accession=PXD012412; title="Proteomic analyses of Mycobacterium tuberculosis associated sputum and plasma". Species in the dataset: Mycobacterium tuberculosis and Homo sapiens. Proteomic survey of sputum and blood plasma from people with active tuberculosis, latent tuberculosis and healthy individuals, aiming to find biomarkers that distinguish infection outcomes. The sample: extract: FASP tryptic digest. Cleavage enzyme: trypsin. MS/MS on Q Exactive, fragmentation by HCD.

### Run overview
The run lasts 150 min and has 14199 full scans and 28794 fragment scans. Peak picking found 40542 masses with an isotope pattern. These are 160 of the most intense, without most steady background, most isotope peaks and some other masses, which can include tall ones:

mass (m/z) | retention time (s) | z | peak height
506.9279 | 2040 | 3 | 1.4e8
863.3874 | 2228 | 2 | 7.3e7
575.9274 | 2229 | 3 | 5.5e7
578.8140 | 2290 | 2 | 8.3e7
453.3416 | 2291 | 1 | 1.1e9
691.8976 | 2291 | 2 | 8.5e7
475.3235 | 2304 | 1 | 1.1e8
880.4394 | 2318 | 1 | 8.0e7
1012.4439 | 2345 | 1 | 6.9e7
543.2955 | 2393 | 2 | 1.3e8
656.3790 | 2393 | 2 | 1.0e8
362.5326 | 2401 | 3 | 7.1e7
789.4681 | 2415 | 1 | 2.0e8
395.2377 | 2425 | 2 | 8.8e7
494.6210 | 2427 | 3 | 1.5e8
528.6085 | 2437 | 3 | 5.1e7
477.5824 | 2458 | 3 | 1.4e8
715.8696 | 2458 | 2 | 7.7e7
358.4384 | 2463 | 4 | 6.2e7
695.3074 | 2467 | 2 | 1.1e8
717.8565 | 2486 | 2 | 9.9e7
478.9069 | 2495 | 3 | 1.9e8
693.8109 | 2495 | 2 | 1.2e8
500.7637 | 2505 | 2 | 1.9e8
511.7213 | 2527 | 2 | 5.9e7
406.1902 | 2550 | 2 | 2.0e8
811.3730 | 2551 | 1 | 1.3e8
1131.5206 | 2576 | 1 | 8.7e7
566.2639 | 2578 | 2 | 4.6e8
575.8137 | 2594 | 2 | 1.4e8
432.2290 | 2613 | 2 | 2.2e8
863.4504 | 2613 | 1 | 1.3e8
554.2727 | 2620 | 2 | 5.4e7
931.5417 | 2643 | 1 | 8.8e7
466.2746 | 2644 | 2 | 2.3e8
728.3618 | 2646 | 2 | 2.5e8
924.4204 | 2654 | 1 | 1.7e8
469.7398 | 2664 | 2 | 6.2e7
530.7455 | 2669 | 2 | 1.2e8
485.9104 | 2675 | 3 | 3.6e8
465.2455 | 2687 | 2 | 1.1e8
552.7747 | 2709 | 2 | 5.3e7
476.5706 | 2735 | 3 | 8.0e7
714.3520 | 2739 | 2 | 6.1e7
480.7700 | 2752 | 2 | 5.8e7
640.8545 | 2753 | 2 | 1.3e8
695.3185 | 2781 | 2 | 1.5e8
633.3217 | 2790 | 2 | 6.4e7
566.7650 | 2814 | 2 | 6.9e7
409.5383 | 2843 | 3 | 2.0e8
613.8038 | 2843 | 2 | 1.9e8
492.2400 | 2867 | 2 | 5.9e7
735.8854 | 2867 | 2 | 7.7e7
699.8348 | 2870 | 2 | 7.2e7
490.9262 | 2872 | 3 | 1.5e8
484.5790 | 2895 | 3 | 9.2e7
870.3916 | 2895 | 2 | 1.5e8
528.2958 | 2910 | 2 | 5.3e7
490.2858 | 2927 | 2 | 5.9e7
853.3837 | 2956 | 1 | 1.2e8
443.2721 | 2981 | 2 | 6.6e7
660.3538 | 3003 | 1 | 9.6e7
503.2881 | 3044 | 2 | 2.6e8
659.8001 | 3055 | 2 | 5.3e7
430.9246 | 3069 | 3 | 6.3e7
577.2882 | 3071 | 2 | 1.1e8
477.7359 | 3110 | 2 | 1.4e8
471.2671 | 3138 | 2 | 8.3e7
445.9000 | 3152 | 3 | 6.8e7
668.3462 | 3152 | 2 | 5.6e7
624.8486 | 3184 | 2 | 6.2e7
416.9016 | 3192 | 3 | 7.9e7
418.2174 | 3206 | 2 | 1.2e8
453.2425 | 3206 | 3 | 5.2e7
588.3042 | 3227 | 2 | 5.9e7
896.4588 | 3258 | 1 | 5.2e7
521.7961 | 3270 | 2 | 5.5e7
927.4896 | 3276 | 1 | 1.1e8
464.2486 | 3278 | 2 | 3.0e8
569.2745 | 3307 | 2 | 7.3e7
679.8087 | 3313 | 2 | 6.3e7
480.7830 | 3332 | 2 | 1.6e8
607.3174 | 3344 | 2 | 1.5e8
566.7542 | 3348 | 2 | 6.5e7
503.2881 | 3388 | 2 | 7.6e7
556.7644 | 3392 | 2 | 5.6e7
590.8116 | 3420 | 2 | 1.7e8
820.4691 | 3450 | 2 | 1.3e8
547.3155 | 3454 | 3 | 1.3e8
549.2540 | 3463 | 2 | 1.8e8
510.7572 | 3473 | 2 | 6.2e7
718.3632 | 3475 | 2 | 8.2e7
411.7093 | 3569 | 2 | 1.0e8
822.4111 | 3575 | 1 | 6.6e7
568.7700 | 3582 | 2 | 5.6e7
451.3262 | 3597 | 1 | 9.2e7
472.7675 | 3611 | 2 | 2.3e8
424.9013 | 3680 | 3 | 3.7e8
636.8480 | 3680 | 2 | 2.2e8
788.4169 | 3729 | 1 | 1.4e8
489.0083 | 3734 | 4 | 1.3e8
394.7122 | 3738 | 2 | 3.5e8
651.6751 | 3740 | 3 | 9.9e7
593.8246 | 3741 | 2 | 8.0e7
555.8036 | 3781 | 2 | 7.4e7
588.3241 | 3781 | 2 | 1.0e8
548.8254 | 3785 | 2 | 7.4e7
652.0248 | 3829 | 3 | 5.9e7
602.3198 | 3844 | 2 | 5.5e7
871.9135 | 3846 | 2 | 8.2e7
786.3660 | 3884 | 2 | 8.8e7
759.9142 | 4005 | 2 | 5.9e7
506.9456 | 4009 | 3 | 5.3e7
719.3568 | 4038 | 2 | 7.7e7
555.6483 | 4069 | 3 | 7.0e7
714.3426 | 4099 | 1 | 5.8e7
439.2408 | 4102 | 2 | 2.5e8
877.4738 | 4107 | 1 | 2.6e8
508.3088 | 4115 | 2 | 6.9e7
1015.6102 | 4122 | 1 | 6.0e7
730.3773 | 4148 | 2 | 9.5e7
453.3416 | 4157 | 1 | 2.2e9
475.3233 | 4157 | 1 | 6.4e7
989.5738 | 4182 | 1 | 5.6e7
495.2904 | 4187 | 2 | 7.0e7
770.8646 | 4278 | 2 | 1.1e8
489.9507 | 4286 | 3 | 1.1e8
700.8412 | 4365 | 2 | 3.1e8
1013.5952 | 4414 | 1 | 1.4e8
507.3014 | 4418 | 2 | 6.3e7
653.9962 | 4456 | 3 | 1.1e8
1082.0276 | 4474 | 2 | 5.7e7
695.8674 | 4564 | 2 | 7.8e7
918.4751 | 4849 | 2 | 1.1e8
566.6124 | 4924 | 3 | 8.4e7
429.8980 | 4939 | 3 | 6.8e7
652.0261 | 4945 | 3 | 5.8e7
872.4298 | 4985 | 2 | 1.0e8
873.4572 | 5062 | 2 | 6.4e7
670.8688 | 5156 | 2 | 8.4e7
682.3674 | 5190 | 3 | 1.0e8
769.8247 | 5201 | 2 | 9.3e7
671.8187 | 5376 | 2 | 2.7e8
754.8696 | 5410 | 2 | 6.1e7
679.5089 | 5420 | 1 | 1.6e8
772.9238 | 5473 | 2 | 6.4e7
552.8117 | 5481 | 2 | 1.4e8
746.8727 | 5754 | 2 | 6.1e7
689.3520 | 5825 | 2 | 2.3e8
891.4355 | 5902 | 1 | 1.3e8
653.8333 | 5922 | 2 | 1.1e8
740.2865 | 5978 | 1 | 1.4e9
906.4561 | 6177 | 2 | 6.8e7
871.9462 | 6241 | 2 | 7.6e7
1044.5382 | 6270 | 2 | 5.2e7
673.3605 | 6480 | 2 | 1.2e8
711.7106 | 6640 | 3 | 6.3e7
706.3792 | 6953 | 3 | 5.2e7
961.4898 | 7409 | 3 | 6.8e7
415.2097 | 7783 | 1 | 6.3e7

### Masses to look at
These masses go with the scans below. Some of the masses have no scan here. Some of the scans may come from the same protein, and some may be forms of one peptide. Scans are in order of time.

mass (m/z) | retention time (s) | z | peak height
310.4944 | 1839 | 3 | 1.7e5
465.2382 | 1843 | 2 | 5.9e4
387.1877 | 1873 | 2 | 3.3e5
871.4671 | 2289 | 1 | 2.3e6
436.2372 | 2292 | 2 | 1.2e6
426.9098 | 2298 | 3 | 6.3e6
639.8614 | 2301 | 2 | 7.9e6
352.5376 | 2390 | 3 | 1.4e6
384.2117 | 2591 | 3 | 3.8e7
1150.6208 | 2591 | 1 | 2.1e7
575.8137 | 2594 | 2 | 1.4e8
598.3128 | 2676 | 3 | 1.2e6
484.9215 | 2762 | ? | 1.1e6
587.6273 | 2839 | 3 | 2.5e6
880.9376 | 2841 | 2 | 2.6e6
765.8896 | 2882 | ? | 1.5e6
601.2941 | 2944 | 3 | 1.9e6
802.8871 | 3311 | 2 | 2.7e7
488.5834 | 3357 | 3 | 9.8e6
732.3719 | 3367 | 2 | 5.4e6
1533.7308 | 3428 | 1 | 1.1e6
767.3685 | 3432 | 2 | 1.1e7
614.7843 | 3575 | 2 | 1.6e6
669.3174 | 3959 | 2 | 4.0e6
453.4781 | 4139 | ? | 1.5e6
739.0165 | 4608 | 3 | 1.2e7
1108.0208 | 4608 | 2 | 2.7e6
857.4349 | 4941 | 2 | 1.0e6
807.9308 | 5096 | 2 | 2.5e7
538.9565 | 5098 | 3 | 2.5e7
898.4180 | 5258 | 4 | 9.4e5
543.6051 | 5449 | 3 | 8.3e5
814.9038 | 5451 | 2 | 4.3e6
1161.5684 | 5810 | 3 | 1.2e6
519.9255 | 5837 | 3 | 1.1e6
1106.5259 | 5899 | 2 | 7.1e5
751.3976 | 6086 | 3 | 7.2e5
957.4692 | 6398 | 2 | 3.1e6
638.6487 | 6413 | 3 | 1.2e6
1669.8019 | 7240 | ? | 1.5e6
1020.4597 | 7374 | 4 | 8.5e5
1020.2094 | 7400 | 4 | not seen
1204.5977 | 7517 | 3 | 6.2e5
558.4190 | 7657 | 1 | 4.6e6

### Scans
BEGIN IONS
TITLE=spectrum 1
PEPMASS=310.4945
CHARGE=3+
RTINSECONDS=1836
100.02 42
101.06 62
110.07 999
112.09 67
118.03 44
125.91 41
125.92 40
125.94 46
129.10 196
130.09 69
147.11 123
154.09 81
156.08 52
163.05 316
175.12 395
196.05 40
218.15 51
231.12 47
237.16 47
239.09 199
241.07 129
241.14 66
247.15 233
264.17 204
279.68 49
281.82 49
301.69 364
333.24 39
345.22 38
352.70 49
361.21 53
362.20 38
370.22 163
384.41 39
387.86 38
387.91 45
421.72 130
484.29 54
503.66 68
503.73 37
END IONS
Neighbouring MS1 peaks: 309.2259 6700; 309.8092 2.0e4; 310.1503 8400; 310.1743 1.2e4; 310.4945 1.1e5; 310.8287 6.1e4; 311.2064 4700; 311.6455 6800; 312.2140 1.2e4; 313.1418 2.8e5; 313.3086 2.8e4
Best match: SCHTGLRR
Assignment confidence: 0.90
Source protein: Lactotransferrin (LTF, P02788)
Peak annotations:
175.12: y1
301.69: y5++
370.22: y6++
247.15: y6+++
421.72: y7++
484.29: y4-NH3
361.21: y6-H2O++
163.05: a2
241.07: int CH
110.07: imm. H
112.09: imm. R-NH3

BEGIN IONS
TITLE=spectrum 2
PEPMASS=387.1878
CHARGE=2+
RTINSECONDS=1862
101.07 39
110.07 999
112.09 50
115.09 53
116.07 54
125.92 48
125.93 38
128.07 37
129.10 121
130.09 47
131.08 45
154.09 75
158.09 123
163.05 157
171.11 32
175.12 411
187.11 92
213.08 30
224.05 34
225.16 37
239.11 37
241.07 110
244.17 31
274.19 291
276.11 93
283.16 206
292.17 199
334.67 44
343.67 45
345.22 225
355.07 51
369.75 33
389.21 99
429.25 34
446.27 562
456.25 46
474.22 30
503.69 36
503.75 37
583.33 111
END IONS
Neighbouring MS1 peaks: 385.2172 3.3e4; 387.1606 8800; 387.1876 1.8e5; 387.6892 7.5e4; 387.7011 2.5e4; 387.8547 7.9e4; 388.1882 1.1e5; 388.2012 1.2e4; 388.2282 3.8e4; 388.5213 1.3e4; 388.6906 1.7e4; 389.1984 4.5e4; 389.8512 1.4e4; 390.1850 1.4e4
Against scan 1, this peptide measures about 156.10 Da lighter. Recurring here: that scan's y1. Moved by the same mass, divided by the ion's charge: that scan's y6++ to 292.17 (y5++ here), y7++ to 343.67 (y6++ here).
Best match: SCHTGLR
Assignment confidence: 0.98
Source protein: Lactotransferrin (LTF, P02788)
Peak annotations:
175.12: y1
345.22: y3
446.27: y4
583.33: y5
292.17: y5++
343.67: y6++
158.09: y1-NH3
283.16: y5-H2O++
334.67: y6-H2O++
163.05: a2
171.11: int GL
213.08: int CH-CO
239.11: int HT
241.07: int CH
110.07: imm. H
112.09: imm. R-NH3

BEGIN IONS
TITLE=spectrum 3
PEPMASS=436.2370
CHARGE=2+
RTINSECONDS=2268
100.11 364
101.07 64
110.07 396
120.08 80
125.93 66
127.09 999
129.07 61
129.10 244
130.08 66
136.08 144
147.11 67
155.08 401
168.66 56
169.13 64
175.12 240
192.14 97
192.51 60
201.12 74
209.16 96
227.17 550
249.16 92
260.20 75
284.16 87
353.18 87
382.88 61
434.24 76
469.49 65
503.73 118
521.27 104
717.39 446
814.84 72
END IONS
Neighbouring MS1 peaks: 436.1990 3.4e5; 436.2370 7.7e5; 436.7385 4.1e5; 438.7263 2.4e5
Best match: GPPVSC[Propionamide]IK
Assignment confidence: 0.90
Source protein: Lactotransferrin (LTF, P02788)
Peak annotations:
147.11: y1
260.20: y2
434.24: y3
521.27: y4
717.39: y6
155.08: b2
129.10: y1-H2O
130.08: y1-NH3
127.09: a2
284.16: int PVS

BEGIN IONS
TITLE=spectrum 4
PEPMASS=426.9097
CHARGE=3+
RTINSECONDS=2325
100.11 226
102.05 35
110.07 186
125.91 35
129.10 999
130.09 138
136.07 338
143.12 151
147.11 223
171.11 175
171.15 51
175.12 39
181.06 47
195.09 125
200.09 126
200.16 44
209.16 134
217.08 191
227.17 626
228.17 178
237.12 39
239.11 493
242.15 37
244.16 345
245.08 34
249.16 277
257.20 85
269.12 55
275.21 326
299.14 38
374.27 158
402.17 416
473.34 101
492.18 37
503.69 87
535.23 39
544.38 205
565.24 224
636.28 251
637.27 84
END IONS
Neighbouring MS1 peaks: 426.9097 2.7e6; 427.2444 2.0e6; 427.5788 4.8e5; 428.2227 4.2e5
Best match: THYYAVAVVKK
Assignment confidence: 0.99
Source protein: Lactotransferrin (LTF, P02788)
Peak annotations:
147.11: y1
275.21: y2
374.27: y3
473.34: y4
544.38: y5
239.11: b2
402.17: b3
565.24: b4
636.28: b5
129.10: y1-H2O
130.09: y1-NH3
257.20: y2-H2O
143.12: int AV-CO
171.11: int AV
228.17: int VK
242.15: int AVA
535.23: int HYYA
110.07: imm. H
136.07: imm. Y

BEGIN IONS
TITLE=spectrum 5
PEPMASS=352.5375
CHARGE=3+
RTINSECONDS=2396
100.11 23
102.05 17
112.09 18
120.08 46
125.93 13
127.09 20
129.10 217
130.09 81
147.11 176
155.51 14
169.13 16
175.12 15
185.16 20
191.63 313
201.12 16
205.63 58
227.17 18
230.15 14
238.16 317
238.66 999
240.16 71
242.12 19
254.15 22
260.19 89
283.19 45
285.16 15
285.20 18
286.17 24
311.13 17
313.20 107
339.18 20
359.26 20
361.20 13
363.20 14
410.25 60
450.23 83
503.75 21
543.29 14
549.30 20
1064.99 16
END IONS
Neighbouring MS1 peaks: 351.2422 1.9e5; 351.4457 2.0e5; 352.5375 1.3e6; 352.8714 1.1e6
Best match: VRGPPVSCIK
Assignment confidence: 0.99
Source protein: Lactotransferrin (LTF, P02788)
Peak annotations:
147.11: y1
260.19: y2
363.20: y3
450.23: y4
549.30: y5
313.20: b3
410.25: b4
205.63: b4++
254.15: b5++
129.10: y1-H2O
130.09: y1-NH3
120.08: b2-NH3++
285.20: a3
112.09: imm. R-NH3

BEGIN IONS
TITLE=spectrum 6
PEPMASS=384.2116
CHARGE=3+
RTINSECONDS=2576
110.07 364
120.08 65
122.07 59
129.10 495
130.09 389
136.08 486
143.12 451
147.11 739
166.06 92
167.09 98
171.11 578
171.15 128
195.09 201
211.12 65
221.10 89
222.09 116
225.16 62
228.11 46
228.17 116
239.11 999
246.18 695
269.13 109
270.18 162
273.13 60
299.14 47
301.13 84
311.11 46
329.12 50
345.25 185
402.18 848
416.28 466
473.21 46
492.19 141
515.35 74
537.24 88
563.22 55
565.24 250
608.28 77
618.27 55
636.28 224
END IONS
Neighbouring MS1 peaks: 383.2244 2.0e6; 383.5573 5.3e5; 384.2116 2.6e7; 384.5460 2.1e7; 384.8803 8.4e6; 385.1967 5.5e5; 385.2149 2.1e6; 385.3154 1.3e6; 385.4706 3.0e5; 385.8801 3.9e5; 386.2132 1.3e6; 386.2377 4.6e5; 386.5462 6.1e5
Relative to scan 4, the neutral mass is about 128.09 Da lighter. The peaks in common include scan 4's b2, b3, b4, b5 and y1. Shifted by that mass: scan 4's y3 to 246.18 (y2 here), y4 to 345.25 (y3 here), y5 to 416.28 (y4 here).
Best match: THYYAVAVVK
Assignment confidence: 0.99
Source protein: Lactotransferrin (LTF, P02788)
Peak annotations:
147.11: y1
246.18: y2
345.25: y3
416.28: y4
515.35: y5
239.11: b2
402.18: b3
565.24: b4
636.28: b5
129.10: y1-H2O
130.09: y1-NH3
228.17: y2-H2O
221.10: b2-H2O
618.27: b5-H2O
211.12: a2
537.24: a4
608.28: a5
143.12: int AV-CO
171.11: int AV
270.18: int VAV
273.13: int HY-CO
301.13: int HY
110.07: imm. H
136.08: imm. Y

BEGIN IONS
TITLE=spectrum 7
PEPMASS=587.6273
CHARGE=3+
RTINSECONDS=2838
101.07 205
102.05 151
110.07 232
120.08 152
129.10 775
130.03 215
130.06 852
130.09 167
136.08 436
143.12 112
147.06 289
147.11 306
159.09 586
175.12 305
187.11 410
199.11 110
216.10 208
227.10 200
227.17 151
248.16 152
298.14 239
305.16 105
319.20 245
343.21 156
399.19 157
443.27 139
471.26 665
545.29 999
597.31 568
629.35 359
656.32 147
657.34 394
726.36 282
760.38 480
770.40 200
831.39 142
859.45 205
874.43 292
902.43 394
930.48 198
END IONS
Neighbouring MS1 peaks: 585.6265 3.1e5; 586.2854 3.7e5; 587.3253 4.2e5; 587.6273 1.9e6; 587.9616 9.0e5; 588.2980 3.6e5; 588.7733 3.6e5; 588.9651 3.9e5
Best match: RSVQWC[Propionamide]AVSQPEATK
Assignment confidence: 0.90
Source protein: Lactotransferrin (LTF, P02788)
Peak annotations:
147.11: y1
248.16: y2
319.20: y3
545.29: y5
760.38: y7
859.45: y8
930.48: y9
343.21: b3
471.26: b4
657.34: b5
831.39: b6
902.43: b7
129.10: y1-H2O
130.09: y1-NH3
656.32: y6-NH3
443.27: a4
629.35: a5
874.43: a7
187.11: int SV
199.11: int PE-CO
216.10: int SQ
227.10: int PE
298.14: int PEA
101.07: imm. Q
102.05: imm. E
159.09: imm. W

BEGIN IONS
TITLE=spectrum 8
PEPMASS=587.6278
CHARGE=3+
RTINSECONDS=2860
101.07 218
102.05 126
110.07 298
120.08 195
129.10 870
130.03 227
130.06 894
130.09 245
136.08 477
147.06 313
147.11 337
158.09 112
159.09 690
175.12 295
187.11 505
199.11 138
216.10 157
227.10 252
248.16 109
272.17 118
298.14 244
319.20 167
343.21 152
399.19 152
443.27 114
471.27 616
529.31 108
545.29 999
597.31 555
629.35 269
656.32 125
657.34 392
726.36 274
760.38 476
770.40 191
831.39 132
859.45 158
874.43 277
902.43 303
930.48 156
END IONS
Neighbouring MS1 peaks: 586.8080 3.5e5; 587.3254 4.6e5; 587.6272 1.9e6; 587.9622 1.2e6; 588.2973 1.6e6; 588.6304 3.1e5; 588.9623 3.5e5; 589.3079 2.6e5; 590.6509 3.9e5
The same precursor as scan 7 and at about the same time. The peaks in common include that scan's b7, y1, y2, y3, y5, y7, y8 and y9.
Best match: RSVQWC[Propionamide]AVSQPEATK
Assignment confidence: 0.90
Source protein: Lactotransferrin (LTF, P02788)
Peak annotations:
147.11: y1
248.16: y2
319.20: y3
545.29: y5
760.38: y7
859.45: y8
930.48: y9
343.21: b3
471.27: b4
657.34: b5
831.39: b6
902.43: b7
129.10: y1-H2O
130.09: y1-NH3
656.32: y6-NH3
443.27: a4
629.35: a5
874.43: a7
187.11: int SV
199.11: int PE-CO
216.10: int SQ
227.10: int PE
298.14: int PEA
101.07: imm. Q
102.05: imm. E
159.09: imm. W

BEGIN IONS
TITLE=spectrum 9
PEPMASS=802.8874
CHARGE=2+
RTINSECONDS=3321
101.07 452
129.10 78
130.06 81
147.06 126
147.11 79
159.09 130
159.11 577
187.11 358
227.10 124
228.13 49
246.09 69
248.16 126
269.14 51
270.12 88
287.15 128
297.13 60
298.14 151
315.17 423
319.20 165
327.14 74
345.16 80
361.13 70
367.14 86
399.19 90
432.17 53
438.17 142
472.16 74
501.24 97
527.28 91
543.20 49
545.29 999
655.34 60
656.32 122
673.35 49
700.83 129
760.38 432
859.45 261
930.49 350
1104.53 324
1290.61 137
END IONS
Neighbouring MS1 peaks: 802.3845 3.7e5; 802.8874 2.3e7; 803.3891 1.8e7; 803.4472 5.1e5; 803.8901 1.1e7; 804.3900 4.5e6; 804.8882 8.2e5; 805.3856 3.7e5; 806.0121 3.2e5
Relative to scan 7, the neutral mass is about 156.10 Da lighter. Recurring here: scan 7's y1, y2, y3, y5, y7, y8 and y9. Moved by the same mass: that scan's b3 to 187.11 (b2 here), b4 to 315.17 (b3 here), b5 to 501.24 (b4 here).
Best match: SVQWC[Propionamide]AVSQPEATK
Assignment confidence: 0.90
Source protein: Lactotransferrin (LTF, P02788)
Peak annotations:
147.11: y1
248.16: y2
319.20: y3
545.29: y5
673.35: y6
760.38: y7
859.45: y8
930.49: y9
1104.53: y10
1290.61: y11
187.11: b2
315.17: b3
501.24: b4
129.10: y1-H2O
527.28: y5-H2O
655.34: y6-H2O
656.32: y6-NH3
700.83: y12-H2O++
298.14: b3-NH3
159.11: a2
227.10: int PE
228.13: int VQ
246.09: int C[Propionamide]A
345.16: int C[Propionamide]AV
361.13: int WC[Propionamide]
399.19: int PEAT
432.17: int WC[Propionamide]A
101.07: imm. Q
159.09: imm. W

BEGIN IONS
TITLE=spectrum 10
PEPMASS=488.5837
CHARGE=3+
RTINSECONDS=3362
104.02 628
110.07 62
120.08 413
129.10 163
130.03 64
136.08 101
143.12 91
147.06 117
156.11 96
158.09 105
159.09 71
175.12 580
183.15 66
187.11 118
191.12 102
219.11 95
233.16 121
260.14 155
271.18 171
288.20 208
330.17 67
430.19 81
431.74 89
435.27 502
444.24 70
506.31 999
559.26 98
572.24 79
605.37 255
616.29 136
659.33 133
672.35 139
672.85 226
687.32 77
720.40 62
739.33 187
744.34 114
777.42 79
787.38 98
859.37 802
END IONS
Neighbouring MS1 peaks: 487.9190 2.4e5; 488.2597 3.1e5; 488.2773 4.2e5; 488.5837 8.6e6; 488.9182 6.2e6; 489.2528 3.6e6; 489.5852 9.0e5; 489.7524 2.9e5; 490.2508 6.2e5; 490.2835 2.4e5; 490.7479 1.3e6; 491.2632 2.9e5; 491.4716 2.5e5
Best match: C[Propionamide]LRDGAGDVAFIR
Assignment confidence: 0.70
Source protein: Lactotransferrin (LTF, P02788), if the peptide is right
Peak annotations:
175.12: y1
288.20: y2
435.27: y3
506.31: y4
605.37: y5
720.40: y6
777.42: y7
444.24: b3
559.26: b4
616.29: b5
687.32: b6
744.34: b7
859.37: b8
430.19: b8++
158.09: y1-NH3
271.18: y2-NH3
147.06: a1
260.14: a2
659.33: a6
191.12: int AF-CO
219.11: int AF
120.08: imm. F

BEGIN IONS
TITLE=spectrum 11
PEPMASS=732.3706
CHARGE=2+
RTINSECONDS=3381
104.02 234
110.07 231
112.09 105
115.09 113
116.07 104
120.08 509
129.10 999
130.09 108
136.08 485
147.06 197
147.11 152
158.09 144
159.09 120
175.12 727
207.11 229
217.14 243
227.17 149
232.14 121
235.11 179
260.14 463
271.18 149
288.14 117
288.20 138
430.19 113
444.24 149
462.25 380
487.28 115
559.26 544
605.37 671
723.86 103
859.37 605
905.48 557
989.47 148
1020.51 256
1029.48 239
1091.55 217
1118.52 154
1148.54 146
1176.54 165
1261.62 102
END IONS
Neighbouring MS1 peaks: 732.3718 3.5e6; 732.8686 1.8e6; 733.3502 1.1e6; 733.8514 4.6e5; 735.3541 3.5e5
Best match: C[Propionamide]LRDGAGDVAFIR
Assignment confidence: 0.70
Source protein: Lactotransferrin (LTF, P02788), if the peptide is right
Peak annotations:
175.12: y1
288.20: y2
605.37: y5
905.48: y9
1020.51: y10
288.14: b2
444.24: b3
559.26: b4
859.37: b8
430.19: b8++
1029.48: b10
1176.54: b11
158.09: y1-NH3
271.18: y2-NH3
147.06: a1
260.14: a2
1148.54: a11
723.86: parent-NH3++
112.09: imm. R-NH3
120.08: imm. F

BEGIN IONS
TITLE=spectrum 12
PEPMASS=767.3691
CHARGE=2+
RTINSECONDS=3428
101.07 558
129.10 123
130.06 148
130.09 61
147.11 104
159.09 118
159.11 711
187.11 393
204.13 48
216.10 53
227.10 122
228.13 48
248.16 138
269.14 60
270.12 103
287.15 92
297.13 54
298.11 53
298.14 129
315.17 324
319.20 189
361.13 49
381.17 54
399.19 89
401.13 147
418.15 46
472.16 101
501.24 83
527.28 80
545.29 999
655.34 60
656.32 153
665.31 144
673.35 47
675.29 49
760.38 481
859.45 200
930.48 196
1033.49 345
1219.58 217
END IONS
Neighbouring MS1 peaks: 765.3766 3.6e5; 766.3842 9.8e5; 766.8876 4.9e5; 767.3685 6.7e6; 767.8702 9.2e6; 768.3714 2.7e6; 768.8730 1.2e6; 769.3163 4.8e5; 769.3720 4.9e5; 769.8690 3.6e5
Against scan 9, this peptide measures about 71.04 Da lighter. The peaks in common include that scan's y1, y2, y3, y5, y6, y7, y8 and y9. Shifted by that mass: scan 9's y10 to 1033.49, y11 to 1219.58.
Best match: SVQWCAVSQPEATK
Assignment confidence: 0.99
Source protein: Lactotransferrin (LTF, P02788)
Peak annotations:
147.11: y1
248.16: y2
319.20: y3
545.29: y5
673.35: y6
760.38: y7
859.45: y8
930.48: y9
1033.49: y10
1219.58: y11
187.11: b2
315.17: b3
501.24: b4
675.29: b6
129.10: y1-H2O
130.09: y1-NH3
527.28: y5-H2O
655.34: y6-H2O
656.32: y6-NH3
665.31: y12-H2O++
159.11: a2
216.10: int SQ
227.10: int PE
228.13: int VQ
399.19: int PEAT
418.15: int QWC
101.07: imm. Q
159.09: imm. W

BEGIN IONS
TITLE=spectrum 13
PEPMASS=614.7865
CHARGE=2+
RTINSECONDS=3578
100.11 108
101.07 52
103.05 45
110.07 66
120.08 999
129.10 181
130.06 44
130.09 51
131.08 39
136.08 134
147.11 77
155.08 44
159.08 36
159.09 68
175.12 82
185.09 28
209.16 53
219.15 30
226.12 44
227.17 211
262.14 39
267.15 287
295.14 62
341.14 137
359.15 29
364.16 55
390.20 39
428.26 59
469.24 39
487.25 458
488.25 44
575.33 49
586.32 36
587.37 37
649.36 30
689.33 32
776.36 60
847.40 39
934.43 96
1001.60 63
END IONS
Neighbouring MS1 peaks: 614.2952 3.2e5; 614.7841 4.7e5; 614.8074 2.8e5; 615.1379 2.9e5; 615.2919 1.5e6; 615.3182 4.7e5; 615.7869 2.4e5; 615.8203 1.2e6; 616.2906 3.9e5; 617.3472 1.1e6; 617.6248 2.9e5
Best match: FFSASCVPGADK
Assignment confidence: 0.99
Source protein: Lactotransferrin (LTF, P02788)
Peak annotations:
147.11: y1
262.14: y2
390.20: y4
487.25: y5
586.32: y6
689.33: y7
776.36: y8
847.40: y9
934.43: y10
295.14: b2
129.10: y1-H2O
130.09: y1-NH3
469.24: y5-H2O
364.16: b3-H2O
267.15: a2
131.08: int SA-CO
155.08: int PG
159.08: int SA
226.12: int PGA
341.14: int PGAD
120.08: imm. F

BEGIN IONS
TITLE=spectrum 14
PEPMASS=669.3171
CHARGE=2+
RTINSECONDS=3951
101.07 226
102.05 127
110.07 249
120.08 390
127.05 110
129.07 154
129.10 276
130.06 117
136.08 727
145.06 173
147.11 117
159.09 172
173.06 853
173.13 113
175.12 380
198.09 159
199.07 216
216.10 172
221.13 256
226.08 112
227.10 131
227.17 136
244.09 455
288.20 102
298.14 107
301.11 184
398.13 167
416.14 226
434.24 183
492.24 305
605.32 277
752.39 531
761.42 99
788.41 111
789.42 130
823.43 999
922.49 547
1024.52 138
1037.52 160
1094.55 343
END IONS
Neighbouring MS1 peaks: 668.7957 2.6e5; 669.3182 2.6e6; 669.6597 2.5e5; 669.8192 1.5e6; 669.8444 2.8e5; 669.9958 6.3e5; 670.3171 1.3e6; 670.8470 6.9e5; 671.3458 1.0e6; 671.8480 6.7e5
Best match: DGAGDVAFIREST
Assignment confidence: 0.99
Source protein: Lactotransferrin (LTF, P02788)
Peak annotations:
492.24: y4
605.32: y5
752.39: y6
823.43: y7
922.49: y8
1037.52: y9
1094.55: y10
173.06: b2
244.09: b3
301.11: b4
416.14: b5
102.05: y1-H2O
226.08: b3-H2O
398.13: b5-H2O
145.06: a2
216.10: a3
101.07: int GA-CO
129.07: int GA
120.08: imm. F

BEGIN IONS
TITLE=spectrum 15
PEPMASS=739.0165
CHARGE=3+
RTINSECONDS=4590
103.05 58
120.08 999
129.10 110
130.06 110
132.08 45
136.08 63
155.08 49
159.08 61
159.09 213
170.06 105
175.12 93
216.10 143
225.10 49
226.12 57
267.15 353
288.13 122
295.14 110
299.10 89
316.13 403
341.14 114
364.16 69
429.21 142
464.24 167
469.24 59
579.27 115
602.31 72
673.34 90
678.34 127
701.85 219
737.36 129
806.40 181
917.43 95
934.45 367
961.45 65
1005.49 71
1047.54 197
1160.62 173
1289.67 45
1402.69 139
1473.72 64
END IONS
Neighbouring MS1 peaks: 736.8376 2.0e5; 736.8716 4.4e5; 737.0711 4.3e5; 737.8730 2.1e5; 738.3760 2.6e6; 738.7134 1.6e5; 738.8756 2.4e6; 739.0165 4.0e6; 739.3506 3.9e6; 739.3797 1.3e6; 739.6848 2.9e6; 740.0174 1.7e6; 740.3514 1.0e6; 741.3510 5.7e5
Best match: none found

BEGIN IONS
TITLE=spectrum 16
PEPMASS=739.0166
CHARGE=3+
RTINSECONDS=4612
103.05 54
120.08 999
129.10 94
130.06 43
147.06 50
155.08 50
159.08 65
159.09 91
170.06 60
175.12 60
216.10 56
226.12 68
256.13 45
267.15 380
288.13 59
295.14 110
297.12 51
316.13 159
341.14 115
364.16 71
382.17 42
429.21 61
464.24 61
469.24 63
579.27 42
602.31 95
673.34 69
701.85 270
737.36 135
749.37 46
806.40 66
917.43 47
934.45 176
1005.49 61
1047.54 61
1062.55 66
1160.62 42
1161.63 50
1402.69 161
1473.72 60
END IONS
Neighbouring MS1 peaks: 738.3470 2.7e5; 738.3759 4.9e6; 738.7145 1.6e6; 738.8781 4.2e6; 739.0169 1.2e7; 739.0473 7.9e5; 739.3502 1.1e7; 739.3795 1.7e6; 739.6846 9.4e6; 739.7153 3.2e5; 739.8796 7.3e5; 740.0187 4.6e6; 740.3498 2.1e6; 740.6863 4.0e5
Best match: no peptide assigned

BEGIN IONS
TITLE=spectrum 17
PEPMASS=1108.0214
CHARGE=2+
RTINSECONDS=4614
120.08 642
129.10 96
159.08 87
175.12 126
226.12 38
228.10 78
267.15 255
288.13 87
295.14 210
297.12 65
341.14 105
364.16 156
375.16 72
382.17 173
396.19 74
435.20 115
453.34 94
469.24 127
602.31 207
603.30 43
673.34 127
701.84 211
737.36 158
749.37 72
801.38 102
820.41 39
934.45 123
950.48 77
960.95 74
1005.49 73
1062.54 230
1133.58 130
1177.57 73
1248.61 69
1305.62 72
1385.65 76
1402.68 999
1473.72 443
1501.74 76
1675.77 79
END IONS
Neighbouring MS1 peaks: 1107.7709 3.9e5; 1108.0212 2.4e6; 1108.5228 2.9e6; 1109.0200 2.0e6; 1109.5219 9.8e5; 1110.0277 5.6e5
Best match: FFSASC[Propionamide]VPGADKGQFPNLCR
Assignment confidence: 0.75
Source protein: Lactotransferrin (LTF, P02788), if the peptide is right
Peak annotations:
175.12: y1
602.31: y5
749.37: y6
934.45: y8
1062.54: y9
1177.57: y10
1248.61: y11
1305.62: y12
1402.68: y13
701.84: y13++
1501.74: y14
960.95: y18++
295.14: b2
382.17: b3
1385.65: y13-NH3
364.16: b3-H2O
435.20: b4-H2O
267.15: a2
159.08: int SA
226.12: int PGA
341.14: int PGAD
469.24: int PGADK
120.08: imm. F

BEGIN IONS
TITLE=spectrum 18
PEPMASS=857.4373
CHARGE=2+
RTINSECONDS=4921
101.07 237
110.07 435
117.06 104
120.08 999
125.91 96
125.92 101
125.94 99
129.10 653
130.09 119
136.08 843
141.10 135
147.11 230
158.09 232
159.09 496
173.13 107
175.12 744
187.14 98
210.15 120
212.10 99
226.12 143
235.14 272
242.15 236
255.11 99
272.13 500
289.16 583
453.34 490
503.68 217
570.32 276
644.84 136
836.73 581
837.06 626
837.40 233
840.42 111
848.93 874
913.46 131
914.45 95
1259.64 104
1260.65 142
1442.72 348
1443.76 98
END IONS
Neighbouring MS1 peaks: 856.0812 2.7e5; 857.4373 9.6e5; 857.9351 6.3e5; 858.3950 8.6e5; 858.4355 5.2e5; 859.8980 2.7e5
Best match: RDSPIQCIQAIAENR
Assignment confidence: 0.90
Source protein: Lactotransferrin (LTF, P02788)
Peak annotations:
175.12: y1
289.16: y2
272.13: b2
913.46: b8
158.09: y1-NH3
255.11: b2-NH3
848.93: parent-NH3++
101.07: imm. Q

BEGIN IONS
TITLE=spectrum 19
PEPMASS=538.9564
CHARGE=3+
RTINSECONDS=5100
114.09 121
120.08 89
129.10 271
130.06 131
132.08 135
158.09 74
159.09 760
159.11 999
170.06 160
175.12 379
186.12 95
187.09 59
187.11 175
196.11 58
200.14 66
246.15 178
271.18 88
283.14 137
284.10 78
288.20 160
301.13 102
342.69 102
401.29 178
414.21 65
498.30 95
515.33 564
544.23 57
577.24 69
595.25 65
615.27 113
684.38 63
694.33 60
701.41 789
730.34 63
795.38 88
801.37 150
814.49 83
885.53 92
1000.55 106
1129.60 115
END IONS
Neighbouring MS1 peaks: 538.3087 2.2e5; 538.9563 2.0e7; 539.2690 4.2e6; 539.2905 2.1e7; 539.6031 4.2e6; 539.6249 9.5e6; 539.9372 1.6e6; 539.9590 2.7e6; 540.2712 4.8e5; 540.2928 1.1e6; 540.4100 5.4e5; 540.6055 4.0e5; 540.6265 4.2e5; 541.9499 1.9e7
Best match: SVNGKEDAIWNLLR
Assignment confidence: 0.99
Source protein: Lactotransferrin (LTF, P02788)
Peak annotations:
175.12: y1
288.20: y2
401.29: y3
515.33: y4
701.41: y5
814.49: y6
885.53: y7
1000.55: y8
1129.60: y9
187.11: b2
730.34: b7
801.37: b8
158.09: y1-NH3
271.18: y2-NH3
498.30: y4-NH3
684.38: y5-NH3
342.69: y5-NH3++
283.14: b3-H2O
159.11: a2
186.12: int GK
301.13: int WN
414.21: int IWN
159.09: imm. W

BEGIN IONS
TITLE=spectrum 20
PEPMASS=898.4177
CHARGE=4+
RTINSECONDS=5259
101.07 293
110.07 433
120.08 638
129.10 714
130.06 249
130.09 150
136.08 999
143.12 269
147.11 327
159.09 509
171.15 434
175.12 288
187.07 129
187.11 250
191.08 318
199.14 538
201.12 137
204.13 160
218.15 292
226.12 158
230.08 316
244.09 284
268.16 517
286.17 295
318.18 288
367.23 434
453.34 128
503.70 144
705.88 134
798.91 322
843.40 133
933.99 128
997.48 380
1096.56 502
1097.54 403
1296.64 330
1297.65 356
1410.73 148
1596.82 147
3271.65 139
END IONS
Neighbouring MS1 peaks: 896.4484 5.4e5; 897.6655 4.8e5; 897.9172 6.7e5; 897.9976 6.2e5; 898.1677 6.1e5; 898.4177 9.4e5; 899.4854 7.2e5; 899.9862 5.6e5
Best match: DAGKMGKTPLSEVSQN[Deamidated]GGPSHLWGQYSGGPSM[Oxidation]SPK picked at isotope +1
Assignment confidence: 0.40
Could also be: DDQKEMMQTAMQNTMLINGIAQVTFDSETAVK picked at isotope +2 (confidence 0.20)
Source protein: Methylcytosine dioxygenase TET3 (TET3, O43151), if the peptide is right
Peak annotations for the leading candidate:
147.11: y1
187.07: b2
244.09: b3
129.10: y1-H2O
130.09: y1-NH3
1296.64: b13-H2O
1297.65: b13-NH3
230.08: int N[Deamidated]GG
101.07: imm. Q
110.07: imm. H
136.08: imm. Y
159.09: imm. W

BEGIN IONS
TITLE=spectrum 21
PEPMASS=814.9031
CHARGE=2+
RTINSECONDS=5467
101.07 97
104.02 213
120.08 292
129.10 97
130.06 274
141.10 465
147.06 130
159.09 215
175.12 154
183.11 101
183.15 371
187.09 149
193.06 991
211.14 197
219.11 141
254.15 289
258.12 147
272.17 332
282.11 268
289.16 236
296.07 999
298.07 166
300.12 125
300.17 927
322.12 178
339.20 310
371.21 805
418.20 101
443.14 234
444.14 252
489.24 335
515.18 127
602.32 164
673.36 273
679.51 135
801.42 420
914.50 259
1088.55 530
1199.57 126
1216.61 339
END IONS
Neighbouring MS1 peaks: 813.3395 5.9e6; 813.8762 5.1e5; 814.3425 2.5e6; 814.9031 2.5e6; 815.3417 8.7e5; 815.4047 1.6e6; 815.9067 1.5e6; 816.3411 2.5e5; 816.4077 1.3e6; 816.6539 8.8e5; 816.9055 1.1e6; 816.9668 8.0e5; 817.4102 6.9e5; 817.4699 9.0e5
Best match: DSPIQC[Propionamide]IQAIAENR
Assignment confidence: 0.90
Source protein: Lactotransferrin (LTF, P02788)
Peak annotations:
175.12: y1
289.16: y2
418.20: y3
489.24: y4
602.32: y5
673.36: y6
801.42: y7
914.50: y8
1088.55: y9
1216.61: y10
300.12: b3
1199.57: y10-NH3
282.11: b3-H2O
339.20: int PIQ
101.07: imm. Q

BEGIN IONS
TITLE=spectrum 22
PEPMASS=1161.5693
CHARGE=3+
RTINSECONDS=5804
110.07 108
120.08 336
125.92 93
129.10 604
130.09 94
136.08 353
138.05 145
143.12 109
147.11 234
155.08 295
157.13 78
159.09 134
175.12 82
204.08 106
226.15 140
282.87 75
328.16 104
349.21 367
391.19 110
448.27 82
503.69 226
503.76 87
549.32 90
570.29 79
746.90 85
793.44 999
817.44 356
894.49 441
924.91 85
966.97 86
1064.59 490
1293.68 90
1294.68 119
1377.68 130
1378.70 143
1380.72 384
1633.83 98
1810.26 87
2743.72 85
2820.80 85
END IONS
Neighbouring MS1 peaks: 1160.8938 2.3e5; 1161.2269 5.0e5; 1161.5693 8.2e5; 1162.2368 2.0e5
Best match: KFDFQGTCNYVLATTGCPGVSTQGLTPFTVTTK
Assignment confidence: 0.90
Source protein: IgGFc-binding protein (FCGBP, Q9Y6R7)
Peak annotations:
147.11: y1
349.21: y3
448.27: y4
549.32: y5
793.44: y7
894.49: y8
1064.59: y10
1293.68: y12
1380.72: y13
817.44: y16++
391.19: b3
129.10: y1-H2O
130.09: y1-NH3
155.08: int PG
120.08: imm. F
136.08: imm. Y
1294.68: y12 isotope

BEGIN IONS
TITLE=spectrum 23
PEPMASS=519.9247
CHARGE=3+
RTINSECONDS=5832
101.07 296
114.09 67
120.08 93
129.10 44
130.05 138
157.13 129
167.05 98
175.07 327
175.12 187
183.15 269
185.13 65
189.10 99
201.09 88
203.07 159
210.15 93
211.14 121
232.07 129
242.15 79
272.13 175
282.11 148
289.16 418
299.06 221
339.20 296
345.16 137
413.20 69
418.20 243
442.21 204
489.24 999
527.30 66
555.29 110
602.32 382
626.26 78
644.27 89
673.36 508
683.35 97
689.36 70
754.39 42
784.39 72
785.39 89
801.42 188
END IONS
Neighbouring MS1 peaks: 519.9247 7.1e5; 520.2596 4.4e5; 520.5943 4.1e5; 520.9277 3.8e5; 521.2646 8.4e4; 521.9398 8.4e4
Against scan 21, the neutral mass is about 71.04 Da lighter. Recurring here: scan 21's y1, y2, y3, y4, y5, y6 and y7.
Best match: DSPIQCIQAIAENR
Assignment confidence: 0.99
Source protein: Lactotransferrin (LTF, P02788)
Peak annotations:
175.12: y1
289.16: y2
418.20: y3
489.24: y4
602.32: y5
673.36: y6
801.42: y7
203.07: b2
413.20: b4
644.27: b6
272.13: y2-NH3
784.39: y7-NH3
282.11: b3-H2O
626.26: b6-H2O
175.07: a2
157.13: int AI-CO
183.15: int PI-CO
185.13: int AI
201.09: int AE
211.14: int PI
232.07: int QC
242.15: int IQ
339.20: int PIQ
345.16: int IQC
442.21: int PIQC
555.29: int PIQCI
683.35: int PIQCIQ
101.07: imm. Q

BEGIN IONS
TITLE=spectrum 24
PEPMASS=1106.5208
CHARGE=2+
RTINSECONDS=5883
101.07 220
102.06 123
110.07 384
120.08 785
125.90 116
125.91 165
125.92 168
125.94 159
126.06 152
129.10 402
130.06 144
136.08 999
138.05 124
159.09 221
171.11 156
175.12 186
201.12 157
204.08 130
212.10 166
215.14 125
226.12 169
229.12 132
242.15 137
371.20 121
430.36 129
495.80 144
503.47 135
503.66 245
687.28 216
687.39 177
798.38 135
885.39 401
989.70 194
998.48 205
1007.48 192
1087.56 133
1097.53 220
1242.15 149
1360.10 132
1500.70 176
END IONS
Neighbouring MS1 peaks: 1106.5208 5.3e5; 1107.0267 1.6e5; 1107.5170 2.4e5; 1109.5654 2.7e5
Best match: NPQGPFATCQAVLSPSEYFR
Assignment confidence: 0.90
Source protein: IgGFc-binding protein (FCGBP, Q9Y6R7)
Peak annotations:
175.12: y1
798.38: y6
885.39: y7
998.48: y8
1500.70: y13
212.10: b2
1097.53: parent-H2O++
101.07: imm. Q
102.06: imm. E
120.08: imm. F
136.08: imm. Y

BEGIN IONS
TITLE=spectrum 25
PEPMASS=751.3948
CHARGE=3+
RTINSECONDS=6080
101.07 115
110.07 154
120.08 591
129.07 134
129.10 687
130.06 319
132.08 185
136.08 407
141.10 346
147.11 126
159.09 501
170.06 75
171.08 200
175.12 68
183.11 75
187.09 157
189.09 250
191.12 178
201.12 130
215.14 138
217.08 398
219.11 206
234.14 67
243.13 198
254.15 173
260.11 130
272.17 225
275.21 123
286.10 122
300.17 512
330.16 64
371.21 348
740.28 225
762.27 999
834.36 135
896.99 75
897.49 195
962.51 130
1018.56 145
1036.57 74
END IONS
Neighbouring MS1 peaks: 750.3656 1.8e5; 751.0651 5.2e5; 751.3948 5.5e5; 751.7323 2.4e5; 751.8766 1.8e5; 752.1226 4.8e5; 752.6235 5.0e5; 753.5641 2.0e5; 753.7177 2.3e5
Best match: TDLEMQ[Deamidated]IEGLKEELAYLKK
Assignment confidence: 0.55
Could also be: TDLEMQIEGLKEELAYLKK picked at isotope +1 (confidence 0.10)
The 1 Da shift has two readings: isotope or deamidation.
Source protein: Keratin, type I cytoskeletal 19 (KRT19, P08727) (or a close relative), if the peptide is right
Peak annotations for the leading candidate:
147.11: y1
275.21: y2
897.49: y15++
1018.56: y17++
217.08: b2
330.16: b3
129.10: y1-H2O
189.09: a2
136.08: imm. Y

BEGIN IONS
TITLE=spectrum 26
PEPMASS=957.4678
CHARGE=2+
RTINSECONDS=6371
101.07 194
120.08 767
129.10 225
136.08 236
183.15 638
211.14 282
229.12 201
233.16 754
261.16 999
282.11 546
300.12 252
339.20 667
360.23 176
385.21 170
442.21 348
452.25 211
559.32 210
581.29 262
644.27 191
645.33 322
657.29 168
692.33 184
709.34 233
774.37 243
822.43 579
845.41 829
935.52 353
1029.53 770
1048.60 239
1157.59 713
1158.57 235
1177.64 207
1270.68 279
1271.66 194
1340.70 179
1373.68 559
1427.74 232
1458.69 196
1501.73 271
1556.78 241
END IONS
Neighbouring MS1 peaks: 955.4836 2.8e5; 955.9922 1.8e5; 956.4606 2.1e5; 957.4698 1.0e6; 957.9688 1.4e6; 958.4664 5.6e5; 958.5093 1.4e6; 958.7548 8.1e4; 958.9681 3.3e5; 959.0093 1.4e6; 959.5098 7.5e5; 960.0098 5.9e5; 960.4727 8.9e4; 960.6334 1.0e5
Relative to scan 23, the neutral mass is about 356.17 Da heavier. Recurring here: scan 23's b6. Moved by the same mass: that scan's y2 to 645.33 (y6 here), y3 to 774.37 (y7 here), y4 to 845.41 (y8 here), y6 to 1029.53 (y10 here), y7 to 1157.59 (y11 here).
Best match: DSPIQCIQAIAENRADAV
Assignment confidence: 0.99
Source protein: Lactotransferrin (LTF, P02788)
Peak annotations:
645.33: y6
774.37: y7
845.41: y8
1029.53: y10
1157.59: y11
1270.68: y12
1373.68: y13
1501.73: y14
300.12: b3
644.27: b6
282.11: b3-H2O
339.20: int PIQ
385.21: int AIAE
442.21: int PIQC
101.07: imm. Q

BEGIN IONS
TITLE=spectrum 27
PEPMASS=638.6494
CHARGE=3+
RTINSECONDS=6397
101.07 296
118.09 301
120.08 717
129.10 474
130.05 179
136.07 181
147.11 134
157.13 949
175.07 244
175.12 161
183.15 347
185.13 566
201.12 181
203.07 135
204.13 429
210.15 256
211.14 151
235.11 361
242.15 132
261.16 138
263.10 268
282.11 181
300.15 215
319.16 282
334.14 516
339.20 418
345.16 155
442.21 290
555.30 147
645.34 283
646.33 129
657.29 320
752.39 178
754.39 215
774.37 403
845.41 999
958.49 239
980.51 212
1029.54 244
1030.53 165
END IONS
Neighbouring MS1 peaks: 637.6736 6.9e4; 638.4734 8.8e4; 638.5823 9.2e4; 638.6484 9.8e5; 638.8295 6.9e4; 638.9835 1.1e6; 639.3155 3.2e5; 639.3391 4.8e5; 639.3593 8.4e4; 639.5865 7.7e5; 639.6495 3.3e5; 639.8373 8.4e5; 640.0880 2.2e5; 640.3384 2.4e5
Same neutral mass as scan 26, at another charge and at about the same time. Recurring here: that scan's y6, y7, y8 and y10.
Best match: DSPIQCIQAIAENRADAV
Assignment confidence: 0.90
Source protein: Lactotransferrin (LTF, P02788)
Peak annotations:
118.09: y1
645.34: y6
774.37: y7
845.41: y8
958.49: y9
1029.54: y10
203.07: b2
282.11: b3-H2O
175.07: a2
339.20: int PIQ
345.16: int IQC
442.21: int PIQC
555.30: int PIQCI
101.07: imm. Q

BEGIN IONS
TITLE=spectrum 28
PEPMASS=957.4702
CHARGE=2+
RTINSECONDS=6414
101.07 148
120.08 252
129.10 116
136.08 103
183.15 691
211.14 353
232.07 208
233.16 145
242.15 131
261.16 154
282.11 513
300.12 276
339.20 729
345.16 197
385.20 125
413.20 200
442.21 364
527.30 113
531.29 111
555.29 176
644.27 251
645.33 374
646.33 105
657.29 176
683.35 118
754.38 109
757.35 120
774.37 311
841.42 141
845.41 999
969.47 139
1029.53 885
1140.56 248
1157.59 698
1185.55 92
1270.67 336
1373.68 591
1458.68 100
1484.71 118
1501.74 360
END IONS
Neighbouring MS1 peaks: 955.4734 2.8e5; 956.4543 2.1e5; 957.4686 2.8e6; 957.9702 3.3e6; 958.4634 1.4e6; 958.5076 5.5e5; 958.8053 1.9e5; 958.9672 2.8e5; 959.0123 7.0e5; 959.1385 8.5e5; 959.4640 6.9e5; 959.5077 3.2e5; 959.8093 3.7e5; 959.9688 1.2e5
Same neutral mass as scan 27, at another charge and at about the same time. Recurring here: scan 27's y6, y7, y8 and y10.
Best match: DSPIQCIQAIAENRADAV
Assignment confidence: 0.99
Source protein: Lactotransferrin (LTF, P02788)
Peak annotations:
531.29: y5
645.33: y6
774.37: y7
845.41: y8
1029.53: y10
1157.59: y11
1270.67: y12
1373.68: y13
1501.74: y14
300.12: b3
413.20: b4
644.27: b6
757.35: b7
1140.56: b11
1484.71: y14-NH3
282.11: b3-H2O
385.20: a4
183.15: int PI-CO
211.14: int PI
232.07: int QC
242.15: int IQ
339.20: int PIQ
345.16: int IQC
442.21: int PIQC
555.29: int PIQCI
683.35: int PIQCIQ
101.07: imm. Q

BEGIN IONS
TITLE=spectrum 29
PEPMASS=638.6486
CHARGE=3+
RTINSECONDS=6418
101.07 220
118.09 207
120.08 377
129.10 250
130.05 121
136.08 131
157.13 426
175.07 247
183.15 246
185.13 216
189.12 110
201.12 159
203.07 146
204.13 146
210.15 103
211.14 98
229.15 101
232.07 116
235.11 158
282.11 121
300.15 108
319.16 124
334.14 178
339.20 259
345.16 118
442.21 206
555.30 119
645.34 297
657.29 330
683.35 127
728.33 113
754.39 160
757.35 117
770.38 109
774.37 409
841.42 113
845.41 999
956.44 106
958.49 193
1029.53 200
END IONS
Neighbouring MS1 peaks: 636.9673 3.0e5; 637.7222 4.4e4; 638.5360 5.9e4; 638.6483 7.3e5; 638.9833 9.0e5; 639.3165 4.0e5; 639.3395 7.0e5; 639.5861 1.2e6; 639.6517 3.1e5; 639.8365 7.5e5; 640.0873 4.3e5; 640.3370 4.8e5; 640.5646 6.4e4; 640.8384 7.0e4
The same neutral mass as scan 28, in a different charge state and at about the same time. The peaks in common include that scan's b7, y6, y7, y8 and y10.
Best match: DSPIQCIQAIAENRADAV
Assignment confidence: 0.99
Source protein: Lactotransferrin (LTF, P02788)
Peak annotations:
118.09: y1
189.12: y2
645.34: y6
774.37: y7
845.41: y8
958.49: y9
1029.53: y10
203.07: b2
757.35: b7
956.44: b9
770.38: b14++
282.11: b3-H2O
175.07: a2
157.13: int AI-CO
183.15: int PI-CO
185.13: int AI
211.14: int PI
232.07: int QC
339.20: int PIQ
345.16: int IQC
442.21: int PIQC
555.30: int PIQCI
683.35: int PIQCIQ
101.07: imm. Q

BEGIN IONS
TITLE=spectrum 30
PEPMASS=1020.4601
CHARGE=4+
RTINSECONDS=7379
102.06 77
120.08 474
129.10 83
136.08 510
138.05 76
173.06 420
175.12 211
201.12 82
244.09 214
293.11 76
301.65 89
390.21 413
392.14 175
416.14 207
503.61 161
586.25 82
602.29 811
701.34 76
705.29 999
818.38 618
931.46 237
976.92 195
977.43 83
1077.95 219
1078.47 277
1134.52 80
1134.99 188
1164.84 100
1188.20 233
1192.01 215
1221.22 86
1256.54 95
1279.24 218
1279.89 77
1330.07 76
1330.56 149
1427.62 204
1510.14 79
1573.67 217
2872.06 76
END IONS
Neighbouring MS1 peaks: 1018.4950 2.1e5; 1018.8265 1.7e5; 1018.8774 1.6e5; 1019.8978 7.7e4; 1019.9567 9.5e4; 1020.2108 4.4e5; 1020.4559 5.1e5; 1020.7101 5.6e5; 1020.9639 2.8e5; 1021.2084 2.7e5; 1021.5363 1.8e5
Best match: DGAGDVAFIRESTVFEDLSDEAERDEYELLCPDNTR picked at isotope +2
Assignment confidence: 0.99
Source protein: Lactotransferrin (LTF, P02788)
Peak annotations:
175.12: y1
390.21: y3
602.29: y5
301.65: y5++
705.29: y6
818.38: y7
931.46: y8
976.92: y16++
1077.95: y18++
1134.52: y19++
1192.01: y20++
1256.54: y21++
1330.07: y22++
1188.20: y30+++
1221.22: y31+++
173.06: b2
244.09: b3
416.14: b5
586.25: b7
1427.62: b26++
1573.67: b28++
701.34: b14-NH3++
201.12: int TV
293.11: int EY
392.14: int FED
102.06: imm. E
120.08: imm. F
136.08: imm. Y

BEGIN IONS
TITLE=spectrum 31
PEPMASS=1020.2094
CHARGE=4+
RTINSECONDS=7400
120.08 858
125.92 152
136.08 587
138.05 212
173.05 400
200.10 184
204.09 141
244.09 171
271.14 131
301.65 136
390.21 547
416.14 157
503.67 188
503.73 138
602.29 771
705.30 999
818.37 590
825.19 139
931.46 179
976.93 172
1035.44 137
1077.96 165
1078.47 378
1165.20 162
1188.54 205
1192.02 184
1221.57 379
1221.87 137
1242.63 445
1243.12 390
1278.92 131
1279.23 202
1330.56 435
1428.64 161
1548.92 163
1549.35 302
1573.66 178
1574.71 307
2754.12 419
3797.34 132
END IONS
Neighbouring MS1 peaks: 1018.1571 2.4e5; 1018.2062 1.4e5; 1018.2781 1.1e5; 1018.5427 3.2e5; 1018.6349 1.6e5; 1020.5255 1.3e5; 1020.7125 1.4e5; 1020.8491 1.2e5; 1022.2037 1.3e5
Best match: DGAGDVAFIRESTVFEDLSDEAERDEYELLCPDNTR picked at isotope +1
Assignment confidence: 0.90
Source protein: Lactotransferrin (LTF, P02788)
Peak annotations:
390.21: y3
602.29: y5
301.65: y5++
705.30: y6
818.37: y7
931.46: y8
976.93: y16++
1077.96: y18++
1192.02: y20++
173.05: b2
244.09: b3
416.14: b5
1573.66: b28++
120.08: imm. F
136.08: imm. Y
1078.47: y18++ isotope

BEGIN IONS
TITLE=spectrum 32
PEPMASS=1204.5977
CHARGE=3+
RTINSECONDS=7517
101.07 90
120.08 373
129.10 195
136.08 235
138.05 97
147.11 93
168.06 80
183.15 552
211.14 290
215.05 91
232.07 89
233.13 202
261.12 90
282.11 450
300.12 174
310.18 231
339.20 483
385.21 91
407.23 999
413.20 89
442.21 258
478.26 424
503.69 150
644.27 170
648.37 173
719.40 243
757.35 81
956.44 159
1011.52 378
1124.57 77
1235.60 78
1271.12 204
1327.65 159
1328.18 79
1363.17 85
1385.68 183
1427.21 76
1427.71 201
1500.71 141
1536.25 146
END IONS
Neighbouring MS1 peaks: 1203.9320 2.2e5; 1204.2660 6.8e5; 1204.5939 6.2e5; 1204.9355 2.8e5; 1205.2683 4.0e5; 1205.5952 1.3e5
Best match: DSPIQCIQAIAENRADAVTLDGGFIYEAGLAPYK picked at isotope +2
Assignment confidence: 0.90
Source protein: Lactotransferrin (LTF, P02788)
Peak annotations:
147.11: y1
310.18: y2
407.23: y3
478.26: y4
648.37: y6
719.40: y7
1011.52: y9
1124.57: y10
1385.68: y13
1500.71: y14
1235.60: y23++
1271.12: y24++
1327.65: y25++
1363.17: y26++
1427.21: y27++
300.12: b3
413.20: b4
644.27: b6
757.35: b7
956.44: b9
129.10: y1-H2O
282.11: b3-H2O
385.21: a4
183.15: int PI-CO
211.14: int PI
232.07: int QC
233.13: int PY-CO
261.12: int PY
339.20: int PIQ
442.21: int PIQC
101.07: imm. Q
120.08: imm. F
136.08: imm. Y
1427.71: y27++ isotope

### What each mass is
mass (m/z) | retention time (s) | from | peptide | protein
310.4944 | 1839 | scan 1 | SCHTGLRR | LTF
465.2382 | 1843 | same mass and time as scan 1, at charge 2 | SCHTGLRR | LTF
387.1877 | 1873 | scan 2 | SCHTGLR | LTF
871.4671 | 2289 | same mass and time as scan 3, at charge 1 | GPPVSC[Propionamide]IK | LTF
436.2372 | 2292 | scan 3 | GPPVSC[Propionamide]IK | LTF
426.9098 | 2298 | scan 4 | THYYAVAVVKK | LTF
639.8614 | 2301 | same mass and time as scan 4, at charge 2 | THYYAVAVVKK | LTF
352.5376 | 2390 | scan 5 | VRGPPVSCIK | LTF
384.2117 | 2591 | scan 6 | THYYAVAVVK | LTF
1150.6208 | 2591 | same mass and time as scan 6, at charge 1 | THYYAVAVVK | LTF
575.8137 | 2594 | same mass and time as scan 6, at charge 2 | THYYAVAVVK | LTF
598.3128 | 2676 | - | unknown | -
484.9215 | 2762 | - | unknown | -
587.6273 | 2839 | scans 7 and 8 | RSVQWC[Propionamide]AVSQPEATK | LTF
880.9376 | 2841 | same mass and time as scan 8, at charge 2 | RSVQWC[Propionamide]AVSQPEATK | LTF
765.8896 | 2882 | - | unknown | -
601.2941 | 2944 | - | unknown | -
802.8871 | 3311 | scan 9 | SVQWC[Propionamide]AVSQPEATK | LTF
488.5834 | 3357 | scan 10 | C[Propionamide]LRDGAGDVAFIR (uncertain) | LTF, if the peptide is right
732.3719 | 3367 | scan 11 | C[Propionamide]LRDGAGDVAFIR (uncertain) | LTF, if the peptide is right
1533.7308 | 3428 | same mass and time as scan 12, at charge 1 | SVQWCAVSQPEATK | LTF
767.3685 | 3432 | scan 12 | SVQWCAVSQPEATK | LTF
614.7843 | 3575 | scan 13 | FFSASCVPGADK | LTF
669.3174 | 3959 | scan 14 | DGAGDVAFIREST | LTF
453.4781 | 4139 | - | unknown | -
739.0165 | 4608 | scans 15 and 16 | unknown | -
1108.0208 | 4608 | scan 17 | FFSASC[Propionamide]VPGADKGQFPNLCR (uncertain) | LTF, if the peptide is right
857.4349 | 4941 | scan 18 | RDSPIQCIQAIAENR | LTF
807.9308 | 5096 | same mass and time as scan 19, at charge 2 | SVNGKEDAIWNLLR | LTF
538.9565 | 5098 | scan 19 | SVNGKEDAIWNLLR | LTF
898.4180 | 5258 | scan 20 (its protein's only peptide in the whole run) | DAGKMGKTPLSEVSQN[Deamidated]GGPSHLWGQYSGGPSM[Oxidation]SPK picked at isotope +1 (only a guess) | TET3, if the peptide is right (rests on one peptide)
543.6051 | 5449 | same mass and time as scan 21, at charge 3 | DSPIQC[Propionamide]IQAIAENR | LTF
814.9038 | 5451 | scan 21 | DSPIQC[Propionamide]IQAIAENR | LTF
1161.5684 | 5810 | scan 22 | KFDFQGTCNYVLATTGCPGVSTQGLTPFTVTTK | FCGBP
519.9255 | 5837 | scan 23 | DSPIQCIQAIAENR | LTF
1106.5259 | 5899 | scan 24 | NPQGPFATCQAVLSPSEYFR | FCGBP
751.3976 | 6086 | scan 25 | TDLEMQ[Deamidated]IEGLKEELAYLKK (uncertain) | KRT19 (or a close relative), if the peptide is right
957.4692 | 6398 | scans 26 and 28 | DSPIQCIQAIAENRADAV | LTF
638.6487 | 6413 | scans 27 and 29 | DSPIQCIQAIAENRADAV | LTF
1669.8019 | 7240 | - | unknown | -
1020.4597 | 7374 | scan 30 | DGAGDVAFIRESTVFEDLSDEAERDEYELLCPDNTR picked at isotope +2 | LTF
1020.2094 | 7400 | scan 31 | DGAGDVAFIRESTVFEDLSDEAERDEYELLCPDNTR picked at isotope +1 | LTF
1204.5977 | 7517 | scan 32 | DSPIQCIQAIAENRADAVTLDGGFIYEAGLAPYK picked at isotope +2 | LTF
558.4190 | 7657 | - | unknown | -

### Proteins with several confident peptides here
- Scans 1, 2, 3, 4, 5, 6, 7, 8, 9, 12, 13, 14, 18, 19, 21, 23, 26, 27, 28, 29, 30, 31 and 32: 16 peptides of Lactotransferrin (LTF, P02788). These scans cover residues 23-37, 48-92, 109-119, 133-140, 171-182, 220-255 and 278-291 of its 710 residues. Scans 10, 11 and 17 may belong here too.
- Scans 22 and 24: 2 peptides of IgGFc-binding protein (FCGBP, Q9Y6R7). These scans cover residues 1688-1720 and 5055-5074 of its 5405 residues.